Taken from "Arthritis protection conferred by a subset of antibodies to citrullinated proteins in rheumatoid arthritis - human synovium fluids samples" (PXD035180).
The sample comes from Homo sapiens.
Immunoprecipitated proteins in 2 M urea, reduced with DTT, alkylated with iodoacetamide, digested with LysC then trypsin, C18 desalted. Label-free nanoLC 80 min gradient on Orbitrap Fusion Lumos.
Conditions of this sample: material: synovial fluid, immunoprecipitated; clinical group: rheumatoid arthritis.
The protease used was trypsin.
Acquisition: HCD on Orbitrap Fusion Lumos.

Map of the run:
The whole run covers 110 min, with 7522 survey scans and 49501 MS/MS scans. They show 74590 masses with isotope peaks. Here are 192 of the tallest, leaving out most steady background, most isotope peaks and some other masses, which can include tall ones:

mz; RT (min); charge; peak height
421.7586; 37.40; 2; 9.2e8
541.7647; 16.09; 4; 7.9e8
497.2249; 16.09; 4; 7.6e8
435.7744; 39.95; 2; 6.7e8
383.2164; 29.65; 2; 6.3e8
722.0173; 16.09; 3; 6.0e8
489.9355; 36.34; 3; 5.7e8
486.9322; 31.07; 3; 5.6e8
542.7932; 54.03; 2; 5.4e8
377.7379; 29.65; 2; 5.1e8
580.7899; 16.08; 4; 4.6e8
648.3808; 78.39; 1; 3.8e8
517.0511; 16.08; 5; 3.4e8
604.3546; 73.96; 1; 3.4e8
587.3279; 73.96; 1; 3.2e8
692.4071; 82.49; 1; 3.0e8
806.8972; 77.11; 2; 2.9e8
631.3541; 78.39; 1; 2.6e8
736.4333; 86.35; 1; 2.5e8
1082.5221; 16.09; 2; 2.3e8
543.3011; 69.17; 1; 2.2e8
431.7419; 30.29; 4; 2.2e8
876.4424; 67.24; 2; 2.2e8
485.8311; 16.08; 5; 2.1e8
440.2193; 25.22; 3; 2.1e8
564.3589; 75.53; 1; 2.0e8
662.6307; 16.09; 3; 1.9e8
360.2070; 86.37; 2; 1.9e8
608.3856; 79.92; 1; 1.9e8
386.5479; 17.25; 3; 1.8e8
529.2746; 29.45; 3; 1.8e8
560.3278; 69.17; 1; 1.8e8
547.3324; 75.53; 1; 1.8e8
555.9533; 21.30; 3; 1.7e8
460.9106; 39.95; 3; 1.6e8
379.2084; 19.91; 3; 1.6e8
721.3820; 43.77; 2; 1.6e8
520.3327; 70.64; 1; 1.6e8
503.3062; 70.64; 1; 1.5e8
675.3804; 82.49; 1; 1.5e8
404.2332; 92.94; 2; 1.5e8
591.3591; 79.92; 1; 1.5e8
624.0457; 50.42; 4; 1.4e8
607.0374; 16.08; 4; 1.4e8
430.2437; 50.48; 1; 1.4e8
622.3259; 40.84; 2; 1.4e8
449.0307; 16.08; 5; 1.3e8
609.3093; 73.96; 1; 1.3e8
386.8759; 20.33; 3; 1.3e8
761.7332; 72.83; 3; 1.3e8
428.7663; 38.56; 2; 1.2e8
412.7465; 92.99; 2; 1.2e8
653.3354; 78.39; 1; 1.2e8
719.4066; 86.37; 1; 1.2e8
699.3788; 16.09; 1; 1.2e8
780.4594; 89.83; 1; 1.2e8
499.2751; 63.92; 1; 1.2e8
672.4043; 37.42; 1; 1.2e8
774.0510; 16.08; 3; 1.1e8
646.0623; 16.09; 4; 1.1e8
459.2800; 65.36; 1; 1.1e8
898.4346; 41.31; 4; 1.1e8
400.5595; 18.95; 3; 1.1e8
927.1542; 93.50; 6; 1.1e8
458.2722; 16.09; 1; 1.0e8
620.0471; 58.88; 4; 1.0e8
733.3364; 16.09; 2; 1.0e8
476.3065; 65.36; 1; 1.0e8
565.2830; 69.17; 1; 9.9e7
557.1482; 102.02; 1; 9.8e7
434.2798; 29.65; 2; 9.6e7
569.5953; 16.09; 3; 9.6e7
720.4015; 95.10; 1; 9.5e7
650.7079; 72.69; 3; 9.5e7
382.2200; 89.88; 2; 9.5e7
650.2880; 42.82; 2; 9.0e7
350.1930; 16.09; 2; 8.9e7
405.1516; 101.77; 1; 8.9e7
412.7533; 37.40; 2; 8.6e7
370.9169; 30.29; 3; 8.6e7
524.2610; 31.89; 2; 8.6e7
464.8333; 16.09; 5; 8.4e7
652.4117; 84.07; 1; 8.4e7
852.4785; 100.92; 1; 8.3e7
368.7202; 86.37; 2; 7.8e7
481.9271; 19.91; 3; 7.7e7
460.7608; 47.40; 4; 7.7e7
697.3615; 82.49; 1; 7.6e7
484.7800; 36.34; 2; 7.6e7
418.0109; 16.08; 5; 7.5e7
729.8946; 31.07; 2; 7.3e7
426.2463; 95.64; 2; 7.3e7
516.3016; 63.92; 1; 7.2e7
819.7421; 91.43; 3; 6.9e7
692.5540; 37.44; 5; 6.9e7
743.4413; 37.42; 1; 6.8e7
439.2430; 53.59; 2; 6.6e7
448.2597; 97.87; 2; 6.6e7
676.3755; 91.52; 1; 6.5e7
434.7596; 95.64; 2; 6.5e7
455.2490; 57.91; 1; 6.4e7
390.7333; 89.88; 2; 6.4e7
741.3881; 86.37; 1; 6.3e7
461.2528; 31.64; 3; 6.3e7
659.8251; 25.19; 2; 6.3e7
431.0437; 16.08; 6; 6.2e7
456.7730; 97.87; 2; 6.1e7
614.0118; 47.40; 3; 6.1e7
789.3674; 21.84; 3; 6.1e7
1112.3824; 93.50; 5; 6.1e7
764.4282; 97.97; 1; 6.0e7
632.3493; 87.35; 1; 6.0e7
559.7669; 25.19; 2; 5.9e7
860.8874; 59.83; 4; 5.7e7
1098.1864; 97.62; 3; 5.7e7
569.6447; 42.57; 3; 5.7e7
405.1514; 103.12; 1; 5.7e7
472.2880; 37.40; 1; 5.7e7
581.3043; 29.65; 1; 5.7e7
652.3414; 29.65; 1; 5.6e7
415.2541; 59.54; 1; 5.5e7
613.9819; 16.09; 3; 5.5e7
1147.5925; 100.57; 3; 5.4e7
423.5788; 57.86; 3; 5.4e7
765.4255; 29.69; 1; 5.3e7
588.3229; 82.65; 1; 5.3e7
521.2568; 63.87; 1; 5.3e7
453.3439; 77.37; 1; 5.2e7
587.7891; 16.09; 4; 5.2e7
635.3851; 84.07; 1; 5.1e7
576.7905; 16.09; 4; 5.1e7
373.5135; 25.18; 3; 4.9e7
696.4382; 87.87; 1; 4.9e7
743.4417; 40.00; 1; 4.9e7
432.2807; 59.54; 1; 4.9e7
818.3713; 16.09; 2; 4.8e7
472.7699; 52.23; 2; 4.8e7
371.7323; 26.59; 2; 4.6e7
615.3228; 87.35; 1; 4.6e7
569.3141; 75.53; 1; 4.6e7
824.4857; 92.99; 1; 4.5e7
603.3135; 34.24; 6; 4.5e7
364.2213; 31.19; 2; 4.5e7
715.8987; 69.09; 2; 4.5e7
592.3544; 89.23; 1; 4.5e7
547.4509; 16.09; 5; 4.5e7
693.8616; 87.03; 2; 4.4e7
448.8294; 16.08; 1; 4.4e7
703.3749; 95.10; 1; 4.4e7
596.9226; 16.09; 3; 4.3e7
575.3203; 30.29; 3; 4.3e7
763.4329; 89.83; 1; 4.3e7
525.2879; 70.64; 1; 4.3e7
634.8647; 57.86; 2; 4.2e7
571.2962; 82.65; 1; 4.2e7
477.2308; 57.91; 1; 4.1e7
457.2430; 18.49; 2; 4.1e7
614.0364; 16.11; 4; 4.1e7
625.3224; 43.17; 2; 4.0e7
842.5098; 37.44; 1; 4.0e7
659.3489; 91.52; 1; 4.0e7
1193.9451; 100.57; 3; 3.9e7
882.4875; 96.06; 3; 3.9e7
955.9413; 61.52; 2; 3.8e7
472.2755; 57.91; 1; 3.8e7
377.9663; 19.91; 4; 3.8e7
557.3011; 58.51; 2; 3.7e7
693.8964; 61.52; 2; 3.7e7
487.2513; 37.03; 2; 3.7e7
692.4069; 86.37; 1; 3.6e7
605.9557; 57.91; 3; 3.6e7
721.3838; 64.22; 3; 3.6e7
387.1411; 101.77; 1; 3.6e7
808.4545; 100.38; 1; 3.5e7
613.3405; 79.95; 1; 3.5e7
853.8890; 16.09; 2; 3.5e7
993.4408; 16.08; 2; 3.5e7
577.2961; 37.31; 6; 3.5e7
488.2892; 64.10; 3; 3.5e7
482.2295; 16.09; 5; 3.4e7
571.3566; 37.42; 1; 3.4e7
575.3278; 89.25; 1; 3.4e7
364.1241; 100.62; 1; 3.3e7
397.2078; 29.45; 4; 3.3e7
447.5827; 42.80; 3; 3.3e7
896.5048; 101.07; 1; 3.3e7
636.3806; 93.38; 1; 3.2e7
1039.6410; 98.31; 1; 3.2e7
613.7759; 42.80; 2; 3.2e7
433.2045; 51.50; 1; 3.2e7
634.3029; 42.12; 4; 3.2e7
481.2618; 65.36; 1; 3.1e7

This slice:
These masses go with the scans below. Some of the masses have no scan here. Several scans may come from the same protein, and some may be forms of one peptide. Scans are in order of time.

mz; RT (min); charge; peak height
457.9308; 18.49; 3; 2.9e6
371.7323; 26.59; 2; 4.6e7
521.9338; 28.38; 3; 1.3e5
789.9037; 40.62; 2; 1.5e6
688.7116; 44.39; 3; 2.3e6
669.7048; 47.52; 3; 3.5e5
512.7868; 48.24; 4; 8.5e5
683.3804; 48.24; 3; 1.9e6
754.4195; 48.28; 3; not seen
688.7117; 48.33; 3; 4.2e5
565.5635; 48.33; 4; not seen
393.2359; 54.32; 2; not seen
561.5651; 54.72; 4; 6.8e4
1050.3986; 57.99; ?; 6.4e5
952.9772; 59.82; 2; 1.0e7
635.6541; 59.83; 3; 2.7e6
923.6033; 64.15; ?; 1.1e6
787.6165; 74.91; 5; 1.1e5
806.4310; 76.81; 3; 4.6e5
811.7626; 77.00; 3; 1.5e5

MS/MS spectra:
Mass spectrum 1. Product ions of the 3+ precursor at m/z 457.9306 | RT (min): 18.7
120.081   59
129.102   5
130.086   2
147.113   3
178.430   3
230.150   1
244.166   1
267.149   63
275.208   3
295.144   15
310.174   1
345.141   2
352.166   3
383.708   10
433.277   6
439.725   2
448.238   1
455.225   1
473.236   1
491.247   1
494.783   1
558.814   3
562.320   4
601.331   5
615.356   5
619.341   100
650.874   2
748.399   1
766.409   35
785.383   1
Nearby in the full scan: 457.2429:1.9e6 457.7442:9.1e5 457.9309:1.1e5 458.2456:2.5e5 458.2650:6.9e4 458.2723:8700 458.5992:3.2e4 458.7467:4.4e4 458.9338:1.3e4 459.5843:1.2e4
Possible peptides: {"AAIQALRKM[Oxidation]EPK": "probable"}
Assignments:
129.10,y1-18
130.09,y1-17
147.11,y1
244.17,y2
494.78,y8(2+)
558.81,y9(2+)
615.36,y10(2+)
650.87,y11(2+)
Probable co-eluting peptide: FFGEGTKK (2+), giving y2 275.21, b2 295.14, b3 352.17, y4 433.28, y5 562.32, y6 619.34, y7 766.41

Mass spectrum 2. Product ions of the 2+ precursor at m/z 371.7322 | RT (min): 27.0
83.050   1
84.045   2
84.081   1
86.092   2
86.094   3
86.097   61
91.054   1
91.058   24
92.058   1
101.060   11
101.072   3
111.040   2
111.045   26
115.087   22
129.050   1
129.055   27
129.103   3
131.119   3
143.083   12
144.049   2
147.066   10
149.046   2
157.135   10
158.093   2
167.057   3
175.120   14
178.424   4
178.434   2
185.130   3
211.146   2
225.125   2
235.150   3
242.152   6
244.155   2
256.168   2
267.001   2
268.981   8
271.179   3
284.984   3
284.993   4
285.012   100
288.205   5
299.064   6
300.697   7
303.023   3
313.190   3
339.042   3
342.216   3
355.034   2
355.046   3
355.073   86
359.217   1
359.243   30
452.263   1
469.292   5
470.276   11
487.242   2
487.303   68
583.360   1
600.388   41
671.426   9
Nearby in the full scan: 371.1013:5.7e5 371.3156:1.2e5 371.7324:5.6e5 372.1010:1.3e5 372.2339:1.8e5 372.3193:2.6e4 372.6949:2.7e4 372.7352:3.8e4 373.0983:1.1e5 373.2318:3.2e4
Possible peptides: {"AAIQALR": "uncertain", "AALQAIR": "uncertain"}
Assignments (top candidate):
84.05,imm(Q-17)
86.10,imm(L/I)
101.07,imm(Q)
115.09,a2
143.08,b2
157.14,internal AI-28
158.09,y1-17
175.12,y1
185.13,internal AI
242.15,internal IQ
244.16,y4(2+)
256.17,b3
271.18,y2-17
288.21,y2
300.70,y5(2+)
313.19,internal AIQ
342.22,y3-17
359.24,y3
469.29,y4-18
470.28,y4-17
487.30,y4
583.36,y5-17
600.39,y5
671.43,y6

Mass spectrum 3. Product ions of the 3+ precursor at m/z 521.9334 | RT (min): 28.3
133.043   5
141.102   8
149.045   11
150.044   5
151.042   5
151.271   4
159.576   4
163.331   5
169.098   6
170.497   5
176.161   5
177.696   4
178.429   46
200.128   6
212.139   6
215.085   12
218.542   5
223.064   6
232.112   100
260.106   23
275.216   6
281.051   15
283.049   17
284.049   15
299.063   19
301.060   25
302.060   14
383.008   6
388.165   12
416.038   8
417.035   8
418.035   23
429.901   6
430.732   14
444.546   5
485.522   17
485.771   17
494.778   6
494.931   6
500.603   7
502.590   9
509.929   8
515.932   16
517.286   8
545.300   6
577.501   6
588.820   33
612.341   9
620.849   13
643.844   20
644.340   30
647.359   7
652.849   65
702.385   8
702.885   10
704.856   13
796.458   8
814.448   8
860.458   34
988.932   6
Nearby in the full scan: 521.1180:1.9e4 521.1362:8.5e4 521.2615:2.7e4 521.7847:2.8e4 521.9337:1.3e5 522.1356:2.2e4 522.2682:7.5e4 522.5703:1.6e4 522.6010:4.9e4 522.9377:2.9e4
Possible peptides: {"C[Carbamidomethyl]VQSTKPS[Formyl]LM[Oxidation]IQK": "favoured"}
Assignments:
133.04,a1
232.11,a2
260.11,b2
388.17,b3
430.73,y7(2+)
485.77,y8-18(2+)
494.78,y8(2+)
500.60,precursor-64(3+)
515.93,precursor-18(3+)
545.30,y9(2+)
588.82,y10(2+)
620.85,y11-64(2+)
643.84,y11-18(2+)
644.34,y11-17(2+)
652.85,y11(2+)
702.39,y12(2+)
702.89,y12(2+) 13C
796.46,y7-64
860.46,y7

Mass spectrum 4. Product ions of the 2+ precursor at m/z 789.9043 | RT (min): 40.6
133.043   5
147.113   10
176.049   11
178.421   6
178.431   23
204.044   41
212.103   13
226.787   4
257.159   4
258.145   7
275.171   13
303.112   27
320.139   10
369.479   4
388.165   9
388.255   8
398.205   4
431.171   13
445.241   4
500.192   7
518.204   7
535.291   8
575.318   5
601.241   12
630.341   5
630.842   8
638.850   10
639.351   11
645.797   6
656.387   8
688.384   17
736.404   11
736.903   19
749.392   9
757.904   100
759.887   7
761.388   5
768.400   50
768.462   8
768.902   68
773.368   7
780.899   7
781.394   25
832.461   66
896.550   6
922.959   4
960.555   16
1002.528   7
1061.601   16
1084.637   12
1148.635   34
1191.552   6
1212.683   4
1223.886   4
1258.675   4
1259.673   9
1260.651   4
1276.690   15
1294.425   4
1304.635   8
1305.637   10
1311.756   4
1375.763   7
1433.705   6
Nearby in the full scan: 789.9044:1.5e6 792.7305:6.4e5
Possible peptides: {"[Carbamyl]-C[Carbamidomethyl]VQSTKPSLM[Oxidation]IQK": "probable"}
Assignments:
133.04,imm(C(cam))
147.11,y1
176.05,a1
204.04,b1
257.16,y2-18
258.15,y2-17
275.17,y2
303.11,b2
388.26,y3
431.17,b3
445.24,internal QSTK
500.19,b4-18
518.20,b4
535.29,y4
601.24,b5-18
630.34,y11-17(2+)
638.85,y11(2+)
639.35,y11(2+) 13C
656.39,y12-64(2+)
688.38,y12(2+)
757.90,precursor-64(2+)
768.46,y7-64
780.90,precursor-18(2+)
781.39,precursor-17(2+)
832.46,y7
960.56,y8
1061.60,y9
1084.64,y10-64
1148.64,y10
1191.55,b10
1258.68,y11-18
1259.67,y11-17
1276.69,y11
1304.64,b11
1305.64,b11 13C
1311.76,y12-64
1375.76,y12

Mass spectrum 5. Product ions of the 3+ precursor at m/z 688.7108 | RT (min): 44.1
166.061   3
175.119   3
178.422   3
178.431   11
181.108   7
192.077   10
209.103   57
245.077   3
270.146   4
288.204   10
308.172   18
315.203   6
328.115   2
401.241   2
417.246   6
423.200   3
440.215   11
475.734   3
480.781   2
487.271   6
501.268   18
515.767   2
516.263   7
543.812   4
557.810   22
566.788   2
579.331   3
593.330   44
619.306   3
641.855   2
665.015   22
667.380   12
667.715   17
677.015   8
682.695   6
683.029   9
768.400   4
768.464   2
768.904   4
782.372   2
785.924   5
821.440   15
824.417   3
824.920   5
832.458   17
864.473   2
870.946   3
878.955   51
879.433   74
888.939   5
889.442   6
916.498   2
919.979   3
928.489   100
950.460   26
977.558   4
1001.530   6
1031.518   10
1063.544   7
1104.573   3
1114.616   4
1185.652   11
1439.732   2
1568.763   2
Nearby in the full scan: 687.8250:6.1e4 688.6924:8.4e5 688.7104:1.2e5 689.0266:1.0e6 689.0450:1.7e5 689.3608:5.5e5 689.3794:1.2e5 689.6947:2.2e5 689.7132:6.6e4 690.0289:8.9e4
Possible peptides: {"SSILKC[Carbamidomethyl]VQSTKPSLM[Oxidation]IQK": "probable"}
Assignments:
270.15,b3-18
401.24,b4
480.78,y8(2+)
667.38,precursor-64(3+)
667.72,precursor-64(3+) 13C
768.40,y13(2+)
768.46,y7-64
768.90,y13(2+) 13C
832.46,y7
916.50,b8
1104.57,b10

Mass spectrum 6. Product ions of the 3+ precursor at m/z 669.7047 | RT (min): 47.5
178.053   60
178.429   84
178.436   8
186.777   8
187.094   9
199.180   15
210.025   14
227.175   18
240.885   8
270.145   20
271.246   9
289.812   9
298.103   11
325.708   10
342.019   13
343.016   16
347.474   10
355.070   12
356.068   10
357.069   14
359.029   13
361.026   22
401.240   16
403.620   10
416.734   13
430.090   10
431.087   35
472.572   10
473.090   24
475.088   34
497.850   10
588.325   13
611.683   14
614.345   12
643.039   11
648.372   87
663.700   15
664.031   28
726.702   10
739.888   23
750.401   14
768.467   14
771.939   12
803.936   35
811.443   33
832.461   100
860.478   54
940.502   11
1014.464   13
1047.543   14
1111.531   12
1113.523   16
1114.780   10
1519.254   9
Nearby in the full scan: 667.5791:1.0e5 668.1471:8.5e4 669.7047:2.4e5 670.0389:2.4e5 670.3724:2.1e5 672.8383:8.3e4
Against scan 5, this peptide measures about 57.02 Da lighter. The peaks in common include that scan's b4 and y7. Shifted by that mass, divided by the ion's charge: that scan's b10 to 1047.54, y13(2+) to 739.89.
Possible peptides: {"SSILKCVQSTKPSLM[Oxidation]IQK": "probable"}
Assignments:
270.15,b3-18
401.24,b4
416.73,y7(2+)
588.33,b11(2+)
611.68,y16(3+)
648.37,y5
663.70,precursor-18(3+)
664.03,precursor-17(3+)
739.89,y13(2+)
771.94,y14-64(2+)
803.94,y14(2+)
832.46,y7
860.48,y15(2+)
1047.54,b10

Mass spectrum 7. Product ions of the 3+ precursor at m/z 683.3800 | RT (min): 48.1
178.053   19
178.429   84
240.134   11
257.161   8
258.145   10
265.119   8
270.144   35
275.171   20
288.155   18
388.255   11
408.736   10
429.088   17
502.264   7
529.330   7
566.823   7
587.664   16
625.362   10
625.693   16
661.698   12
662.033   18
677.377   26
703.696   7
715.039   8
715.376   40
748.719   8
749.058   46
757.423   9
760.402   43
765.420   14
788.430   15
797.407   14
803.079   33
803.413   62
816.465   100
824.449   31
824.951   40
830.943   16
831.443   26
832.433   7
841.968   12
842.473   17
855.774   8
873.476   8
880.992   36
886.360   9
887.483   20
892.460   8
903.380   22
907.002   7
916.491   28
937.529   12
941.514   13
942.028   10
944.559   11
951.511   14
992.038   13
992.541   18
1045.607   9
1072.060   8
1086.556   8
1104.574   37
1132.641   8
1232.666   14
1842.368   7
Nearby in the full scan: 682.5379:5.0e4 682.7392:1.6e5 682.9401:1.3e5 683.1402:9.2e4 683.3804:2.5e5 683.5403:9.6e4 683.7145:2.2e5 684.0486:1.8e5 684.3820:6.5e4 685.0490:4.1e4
Relative to scan 5, this peptide measures about 15.99 Da lighter. The peaks in common include that scan's b8 and b10. Shifted by that mass, divided by the ion's charge: that scan's y7 to 816.47, y13(2+) to 760.40.
Possible peptides: {"SSILKC[Carbamidomethyl]VQSTKPSLMIQK": "secure"}
Assignments:
257.16,y2-18
258.15,y2-17
270.14,b3-18
275.17,y2
288.16,b3
388.26,y3
408.74,y7(2+)
502.26,b9(2+)
529.33,b5
566.82,y10(2+)
587.66,y15(3+)
625.36,y16(3+)
625.69,y16(3+) 13C
677.38,precursor-18(3+)
760.40,y13(2+)
765.42,b14(2+)
788.43,b7
816.47,y7
824.45,y14(2+)
824.95,y14(2+) 13C
830.94,b15(2+)
831.44,b15(2+) 13C
880.99,y15(2+)
887.48,b16(2+)
916.49,b8
937.53,y16(2+)
944.56,y8
951.51,b17(2+)
1045.61,y9
1086.56,b10-18
1104.57,b10
1132.64,y10
1232.67,b11

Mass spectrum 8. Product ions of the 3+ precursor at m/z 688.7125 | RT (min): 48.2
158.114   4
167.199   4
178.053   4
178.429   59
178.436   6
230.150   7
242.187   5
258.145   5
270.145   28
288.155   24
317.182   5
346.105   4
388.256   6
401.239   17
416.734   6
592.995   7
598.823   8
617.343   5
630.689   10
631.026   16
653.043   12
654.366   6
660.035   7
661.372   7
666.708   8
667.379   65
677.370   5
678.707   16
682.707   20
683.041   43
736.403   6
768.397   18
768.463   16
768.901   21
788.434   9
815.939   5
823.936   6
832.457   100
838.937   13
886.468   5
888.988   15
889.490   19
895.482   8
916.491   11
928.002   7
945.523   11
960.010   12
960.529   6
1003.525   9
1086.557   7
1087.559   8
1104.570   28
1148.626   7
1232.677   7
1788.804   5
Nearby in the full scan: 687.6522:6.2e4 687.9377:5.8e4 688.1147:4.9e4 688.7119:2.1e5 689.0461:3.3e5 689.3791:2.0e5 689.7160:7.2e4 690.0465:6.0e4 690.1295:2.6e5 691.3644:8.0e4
Same precursor as scan 5, but 4 min later. Recurring here: that scan's b4, b8, b10, y7 and y13(2+).
Possible peptides: {"SSILKC[Carbamidomethyl]VQSTKPSLM[Oxidation]IQK": "secure"}
Assignments:
230.15,internal TK
242.19,internal LK
258.15,y2-17
270.15,b3-18
288.16,b3
317.18,internal STK
388.26,y3
401.24,b4
416.73,y7(2+)
593.00,y15(3+)
630.69,y16(3+)
631.03,y16(3+) 13C
667.38,precursor-64(3+)
682.71,precursor-18(3+)
683.04,precursor-17(3+)
736.40,y13-64(2+)
768.40,y13(2+)
768.46,y7-64
768.90,y13(2+) 13C
788.43,b7
823.94,y14-17(2+)
832.46,y7
838.94,b15(2+)
886.47,b16-18(2+)
888.99,y15(2+)
889.49,y15(2+) 13C
895.48,b16(2+)
916.49,b8
945.52,y16(2+)
1003.53,b9
1086.56,b10-18
1087.56,b10-18 13C
1104.57,b10
1148.63,y10
1232.68,b11

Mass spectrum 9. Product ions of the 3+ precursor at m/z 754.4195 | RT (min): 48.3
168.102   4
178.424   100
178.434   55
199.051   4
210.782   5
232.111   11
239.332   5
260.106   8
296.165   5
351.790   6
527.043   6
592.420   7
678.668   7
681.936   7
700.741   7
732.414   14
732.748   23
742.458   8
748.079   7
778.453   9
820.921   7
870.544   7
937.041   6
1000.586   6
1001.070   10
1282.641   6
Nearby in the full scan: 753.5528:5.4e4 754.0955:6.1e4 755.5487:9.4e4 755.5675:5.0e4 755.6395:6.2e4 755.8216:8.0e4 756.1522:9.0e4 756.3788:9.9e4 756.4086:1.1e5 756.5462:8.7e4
Possible peptides: {"C[Carbamidomethyl]VQSTKPSLM[Oxidation]IQKAAIQALR via the M+2 peak": "uncertain"}
Assignments:
232.11,a2
260.11,b2
732.41,precursor-64(3+)
732.75,precursor-64(3+) 13C
742.46,y7
748.08,precursor-17(3+)
778.45,y14(2+)
870.54,y8

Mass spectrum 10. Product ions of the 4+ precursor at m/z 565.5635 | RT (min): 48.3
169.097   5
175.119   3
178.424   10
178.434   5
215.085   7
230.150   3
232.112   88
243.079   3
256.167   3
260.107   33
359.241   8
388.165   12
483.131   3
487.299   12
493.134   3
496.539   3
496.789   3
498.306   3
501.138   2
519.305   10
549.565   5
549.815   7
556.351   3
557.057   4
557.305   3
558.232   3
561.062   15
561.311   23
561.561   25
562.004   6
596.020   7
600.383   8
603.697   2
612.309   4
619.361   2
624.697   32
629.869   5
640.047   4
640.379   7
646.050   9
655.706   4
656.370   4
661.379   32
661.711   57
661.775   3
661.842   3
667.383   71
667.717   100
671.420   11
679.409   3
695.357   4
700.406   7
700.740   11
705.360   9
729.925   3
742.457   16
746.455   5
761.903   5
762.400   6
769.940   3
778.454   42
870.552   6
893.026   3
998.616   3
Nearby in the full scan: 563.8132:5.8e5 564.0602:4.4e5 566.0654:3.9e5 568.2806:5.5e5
Possible peptides: {"C[Carbamidomethyl]VQSTKPSLM[Oxidation]IQKAAIQALR": "secure"}
Assignments:
175.12,y1
230.15,internal TK
232.11,a2
256.17,internal AAI
260.11,b2
359.24,y3
388.17,b3
487.30,y4
519.31,y14(3+)
549.57,precursor-64(4+)
549.82,precursor-64(4+) 13C
556.35,y10(2+)
558.23,b5-18
561.06,precursor-18(4+)
561.31,precursor-17(4+)
561.56,precursor-17(4+) 13C
562.00,y15(3+)
600.38,y5
624.70,y17(3+)
629.87,y11(2+)
667.38,y18(3+)
667.72,y18(3+) 13C
671.42,y6
700.41,y19(3+)
700.74,y19(3+) 13C
729.93,y13(2+)
742.46,y7
746.46,y14-64(2+)
769.94,y14-17(2+)
778.45,y14(2+)
870.55,y8
893.03,y16(2+)
998.62,y9

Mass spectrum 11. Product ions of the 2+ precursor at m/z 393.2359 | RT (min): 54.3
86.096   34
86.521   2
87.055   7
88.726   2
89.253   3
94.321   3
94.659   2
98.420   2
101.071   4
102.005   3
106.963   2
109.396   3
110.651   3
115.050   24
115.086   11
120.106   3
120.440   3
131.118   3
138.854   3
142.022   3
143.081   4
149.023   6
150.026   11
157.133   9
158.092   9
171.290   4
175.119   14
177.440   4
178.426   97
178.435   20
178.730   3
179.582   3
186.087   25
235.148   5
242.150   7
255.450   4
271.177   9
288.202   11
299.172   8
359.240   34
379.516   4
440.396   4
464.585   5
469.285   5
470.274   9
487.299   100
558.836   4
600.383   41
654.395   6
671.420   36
Possible peptides: {"[Carbamyl]-AAIQALR": "uncertain", "[Carbamyl]-AALQAIR": "uncertain"}
Assignments (top candidate):
86.10,imm(L/I)
87.06,a1
101.07,imm(Q)
115.05,b1
158.09,a2
175.12,y1
186.09,b2
242.15,internal IQ
271.18,a3
288.20,y2
299.17,b3
359.24,y3
469.29,y4-18
470.27,y4-17
487.30,y4
600.38,y5
654.40,y6-17
671.42,y6

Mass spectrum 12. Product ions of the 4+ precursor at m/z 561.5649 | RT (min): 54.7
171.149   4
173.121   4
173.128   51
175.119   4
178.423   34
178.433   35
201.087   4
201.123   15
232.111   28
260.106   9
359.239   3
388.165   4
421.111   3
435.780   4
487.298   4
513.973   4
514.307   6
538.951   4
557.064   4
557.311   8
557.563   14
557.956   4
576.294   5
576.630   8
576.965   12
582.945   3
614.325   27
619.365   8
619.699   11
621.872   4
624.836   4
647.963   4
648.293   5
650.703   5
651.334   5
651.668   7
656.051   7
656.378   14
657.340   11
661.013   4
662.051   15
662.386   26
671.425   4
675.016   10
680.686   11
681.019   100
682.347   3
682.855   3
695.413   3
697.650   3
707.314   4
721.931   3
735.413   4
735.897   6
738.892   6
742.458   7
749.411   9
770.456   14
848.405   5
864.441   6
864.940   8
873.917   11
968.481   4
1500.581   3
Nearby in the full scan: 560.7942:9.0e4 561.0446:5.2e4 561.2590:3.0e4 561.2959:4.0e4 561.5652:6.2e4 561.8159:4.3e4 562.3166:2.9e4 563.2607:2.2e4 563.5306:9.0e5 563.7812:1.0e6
Against scan 10, this peptide measures about 15.99 Da lighter. Recurring here: that scan's b2, b3, y1, y3, y4, y6 and y7. Moved by the same mass, divided by the ion's charge: scan 10's y11(2+) to 621.87, y13(2+) to 721.93, y14(2+) to 770.46, y14(3+) to 513.97, y17(3+) to 619.37.
Possible peptides: {"C[Carbamidomethyl]VQSTKPSLMIQKAAIQALR": "secure"}
Assignments:
175.12,y1
232.11,a2
260.11,b2
359.24,y3
388.17,b3
435.78,y8(2+)
487.30,y4
513.97,y14(3+)
514.31,y14(3+) 13C
557.06,precursor-18(4+)
557.31,precursor-17(4+)
557.56,precursor-17(4+) 13C
619.37,y17(3+)
619.70,y17(3+) 13C
621.87,y11(2+)
662.05,y18(3+)
662.39,y18(3+) 13C
671.43,y6
721.93,y13(2+)
742.46,y7
770.46,y14(2+)

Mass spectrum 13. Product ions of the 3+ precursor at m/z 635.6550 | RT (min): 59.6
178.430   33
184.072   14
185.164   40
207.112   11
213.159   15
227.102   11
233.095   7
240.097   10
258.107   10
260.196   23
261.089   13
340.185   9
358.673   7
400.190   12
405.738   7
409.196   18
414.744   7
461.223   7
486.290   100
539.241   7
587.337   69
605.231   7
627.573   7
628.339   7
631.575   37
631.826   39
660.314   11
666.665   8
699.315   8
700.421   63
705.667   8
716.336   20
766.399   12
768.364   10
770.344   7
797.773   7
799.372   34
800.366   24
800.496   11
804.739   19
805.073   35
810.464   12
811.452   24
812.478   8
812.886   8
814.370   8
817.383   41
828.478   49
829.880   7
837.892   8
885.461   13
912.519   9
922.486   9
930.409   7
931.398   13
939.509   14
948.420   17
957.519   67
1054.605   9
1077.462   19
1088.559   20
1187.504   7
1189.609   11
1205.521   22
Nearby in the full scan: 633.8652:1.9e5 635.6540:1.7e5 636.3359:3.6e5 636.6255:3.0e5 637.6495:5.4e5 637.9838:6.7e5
Possible peptides: {"VIGNM[Oxidation]GQTMEQLTPELK": "secure"}
Assignments:
185.16,a2
213.16,b2
227.10,internal PE
233.10,internal TM
240.10,internal EQ-18
258.11,internal EQ
260.20,y2
261.09,internal ME
340.19,internal PEL
405.74,y7-18(2+)
414.74,y7(2+)
486.29,y4
587.34,y5
699.32,b7-17
700.42,y6
716.34,b7
799.37,b8-18
810.46,y7-18
811.45,y7-17
817.38,b8
828.48,y7
837.89,y15-18(2+)
930.41,b9-18
931.40,b9-17
939.51,y8-18
948.42,b9
957.52,y8
1077.46,b10
1088.56,y9
1187.50,b11-18
1189.61,y10
1205.52,b11

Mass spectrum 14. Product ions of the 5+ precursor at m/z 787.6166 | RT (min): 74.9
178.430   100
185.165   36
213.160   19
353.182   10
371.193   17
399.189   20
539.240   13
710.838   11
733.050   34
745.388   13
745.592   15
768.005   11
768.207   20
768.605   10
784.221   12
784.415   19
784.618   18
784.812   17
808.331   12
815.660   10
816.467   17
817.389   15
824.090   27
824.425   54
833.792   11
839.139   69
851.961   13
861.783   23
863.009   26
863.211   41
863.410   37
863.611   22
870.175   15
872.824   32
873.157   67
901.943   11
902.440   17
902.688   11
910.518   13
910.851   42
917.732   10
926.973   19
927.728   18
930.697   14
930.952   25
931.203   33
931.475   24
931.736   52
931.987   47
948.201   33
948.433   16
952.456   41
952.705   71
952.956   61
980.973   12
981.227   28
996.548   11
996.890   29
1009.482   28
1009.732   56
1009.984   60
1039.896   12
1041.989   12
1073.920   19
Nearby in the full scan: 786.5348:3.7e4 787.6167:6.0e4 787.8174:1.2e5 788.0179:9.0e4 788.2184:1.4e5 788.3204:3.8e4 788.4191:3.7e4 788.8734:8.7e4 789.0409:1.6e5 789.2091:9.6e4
Relative to scan 13, the neutral mass is about 2029.10 Da heavier. The peaks in common include that scan's b2, b8 and b9.
Possible peptides: {"VIGNM[Oxidation]GQTMEQLTPELKSSILKC[Carbamidomethyl]VQSTKPSLMIQK": "uncertain", "VIGNMGQTM[Oxidation]EQLTPELKSSILKC[Carbamidomethyl]VQSTKPSLMIQK": "outside chance"}
Assignments (top candidate):
185.17,a2
213.16,b2
816.47,y7
817.39,b8
839.14,y22(3+)
872.82,y23(3+)
873.16,y23(3+) 13C
910.52,y24(3+)
948.43,b9
1039.90,y27(3+)

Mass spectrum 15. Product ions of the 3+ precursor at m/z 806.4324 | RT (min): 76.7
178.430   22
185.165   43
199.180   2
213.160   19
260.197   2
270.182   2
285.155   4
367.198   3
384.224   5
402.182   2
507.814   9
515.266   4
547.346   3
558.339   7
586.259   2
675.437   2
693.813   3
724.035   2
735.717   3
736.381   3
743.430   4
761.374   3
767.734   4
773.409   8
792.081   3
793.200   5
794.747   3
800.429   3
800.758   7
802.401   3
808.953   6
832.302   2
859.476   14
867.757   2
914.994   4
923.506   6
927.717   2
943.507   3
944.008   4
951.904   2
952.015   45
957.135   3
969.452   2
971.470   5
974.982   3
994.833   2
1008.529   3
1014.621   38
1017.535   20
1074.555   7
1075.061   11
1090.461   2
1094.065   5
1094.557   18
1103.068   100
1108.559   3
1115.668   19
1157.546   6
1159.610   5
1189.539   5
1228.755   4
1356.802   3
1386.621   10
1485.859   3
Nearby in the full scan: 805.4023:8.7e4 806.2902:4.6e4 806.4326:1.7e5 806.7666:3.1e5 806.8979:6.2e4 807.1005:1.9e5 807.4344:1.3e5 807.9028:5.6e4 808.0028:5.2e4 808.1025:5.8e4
Possible peptides: {"VIGNMGQTMEQLTPELKSSILK": "secure"}
Assignments:
185.17,a2
213.16,b2
260.20,y2
270.18,b3
285.16,internal IGN
367.20,b4-17
384.22,b4
507.81,y9(2+)
515.27,b5
547.35,y5
558.34,y10(2+)
675.44,y6
735.72,y20(3+)
743.43,y13(2+)
773.41,y21(3+)
800.43,precursor-18(3+)
800.76,precursor-17(3+)
808.95,y14(2+)
859.48,y15(2+)
914.99,y16-17(2+)
923.51,y16(2+)
943.51,y17-17(2+)
944.01,y17-17(2+) 13C
952.02,y17(2+)
1008.53,y18-18(2+)
1014.62,y9
1017.54,y18(2+)
1074.56,y19(2+)
1075.06,y19(2+) 13C
1094.07,y20-18(2+)
1094.56,y20-17(2+)
1103.07,y20(2+)
1115.67,y10
1159.61,y21(2+)
1189.54,b11
1228.76,y11
1356.80,y12
1485.86,y13

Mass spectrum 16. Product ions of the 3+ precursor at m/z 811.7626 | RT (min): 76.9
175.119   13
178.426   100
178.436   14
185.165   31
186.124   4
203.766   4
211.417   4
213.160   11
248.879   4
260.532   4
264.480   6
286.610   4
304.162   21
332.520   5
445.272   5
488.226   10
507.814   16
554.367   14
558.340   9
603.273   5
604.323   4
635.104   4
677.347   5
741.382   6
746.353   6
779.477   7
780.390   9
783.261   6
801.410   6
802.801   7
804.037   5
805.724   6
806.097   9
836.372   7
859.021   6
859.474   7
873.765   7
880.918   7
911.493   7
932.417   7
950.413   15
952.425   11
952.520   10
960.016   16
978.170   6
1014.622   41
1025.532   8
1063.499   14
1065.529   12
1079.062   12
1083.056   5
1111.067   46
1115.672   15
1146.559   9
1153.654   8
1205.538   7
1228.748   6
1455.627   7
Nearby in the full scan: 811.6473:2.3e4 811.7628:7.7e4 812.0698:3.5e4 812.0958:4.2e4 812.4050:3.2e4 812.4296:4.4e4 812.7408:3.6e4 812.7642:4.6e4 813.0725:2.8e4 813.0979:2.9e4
Against scan 15, the neutral mass is about 15.99 Da heavier. Recurring here: that scan's b2, y9, y9(2+), y10, y10(2+) and y11. Shifted by that mass, divided by the ion's charge: that scan's b11 to 1205.54, y17(2+) to 960.02, y18(2+) to 1025.53, y20(2+) to 1111.07.
Possible peptides: {"VIGNMGQTM[Oxidation]EQLTPELKSSILK": "favoured", "VIGNM[Oxidation]GQTMEQLTPELKSSILK": "outside chance"}
Assignments (top candidate):
185.17,a2
213.16,b2
507.81,y9(2+)
558.34,y10(2+)
806.10,precursor-17(3+)
960.02,y17(2+)
1014.62,y9
1025.53,y18(2+)
1079.06,y20-64(2+)
1111.07,y20(2+)
1115.67,y10
1205.54,b11
1228.75,y11

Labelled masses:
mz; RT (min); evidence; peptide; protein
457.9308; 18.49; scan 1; AAIQALRKM[Oxidation]EPK; APOB
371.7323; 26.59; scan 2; AAIQALR (I or L uncertain); APOB (or a close relative)
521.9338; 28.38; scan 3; C[Carbamidomethyl]VQSTKPS[Formyl]LM[Oxidation]IQK (uncertain); APOB, if the peptide is right
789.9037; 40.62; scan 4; [Carbamyl]-C[Carbamidomethyl]VQSTKPSLM[Oxidation]IQK; APOB
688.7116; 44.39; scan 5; SSILKC[Carbamidomethyl]VQSTKPSLM[Oxidation]IQK; APOB
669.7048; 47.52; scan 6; SSILKCVQSTKPSLM[Oxidation]IQK; APOB
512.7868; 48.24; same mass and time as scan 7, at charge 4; SSILKC[Carbamidomethyl]VQSTKPSLMIQK; APOB
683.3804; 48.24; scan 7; SSILKC[Carbamidomethyl]VQSTKPSLMIQK; APOB
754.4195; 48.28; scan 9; C[Carbamidomethyl]VQSTKPSLM[Oxidation]IQKAAIQALR via the M+2 peak (uncertain); APOB, if the peptide is right
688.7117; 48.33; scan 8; SSILKC[Carbamidomethyl]VQSTKPSLM[Oxidation]IQK; APOB
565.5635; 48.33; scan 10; C[Carbamidomethyl]VQSTKPSLM[Oxidation]IQKAAIQALR; APOB
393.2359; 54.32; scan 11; [Carbamyl]-AAIQALR (I or L uncertain); APOB (or a close relative)
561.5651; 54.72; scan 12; C[Carbamidomethyl]VQSTKPSLMIQKAAIQALR; APOB
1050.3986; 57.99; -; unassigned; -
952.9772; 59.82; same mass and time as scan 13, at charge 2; VIGNM[Oxidation]GQTMEQLTPELK; APOB
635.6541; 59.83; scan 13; VIGNM[Oxidation]GQTMEQLTPELK; APOB
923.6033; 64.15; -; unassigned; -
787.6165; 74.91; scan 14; VIGNM[Oxidation]GQTMEQLTPELKSSILKC[Carbamidomethyl]VQSTKPSLMIQK (uncertain); APOB, if the peptide is right
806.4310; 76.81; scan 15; VIGNMGQTMEQLTPELKSSILK; APOB
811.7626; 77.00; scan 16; VIGNMGQTM[Oxidation]EQLTPELKSSILK (site uncertain); APOB

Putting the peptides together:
- Scans 1, 2, 4, 5, 6, 7, 8, 10, 11, 12, 13, 15 and 16: 7 peptides of Apolipoprotein B-100 (APOB, P04114). These scans cover residues 491-537 of its 4563 residues. 1 of the peptides could also come from a close relative. Scans 3, 9 and 14 may belong here too.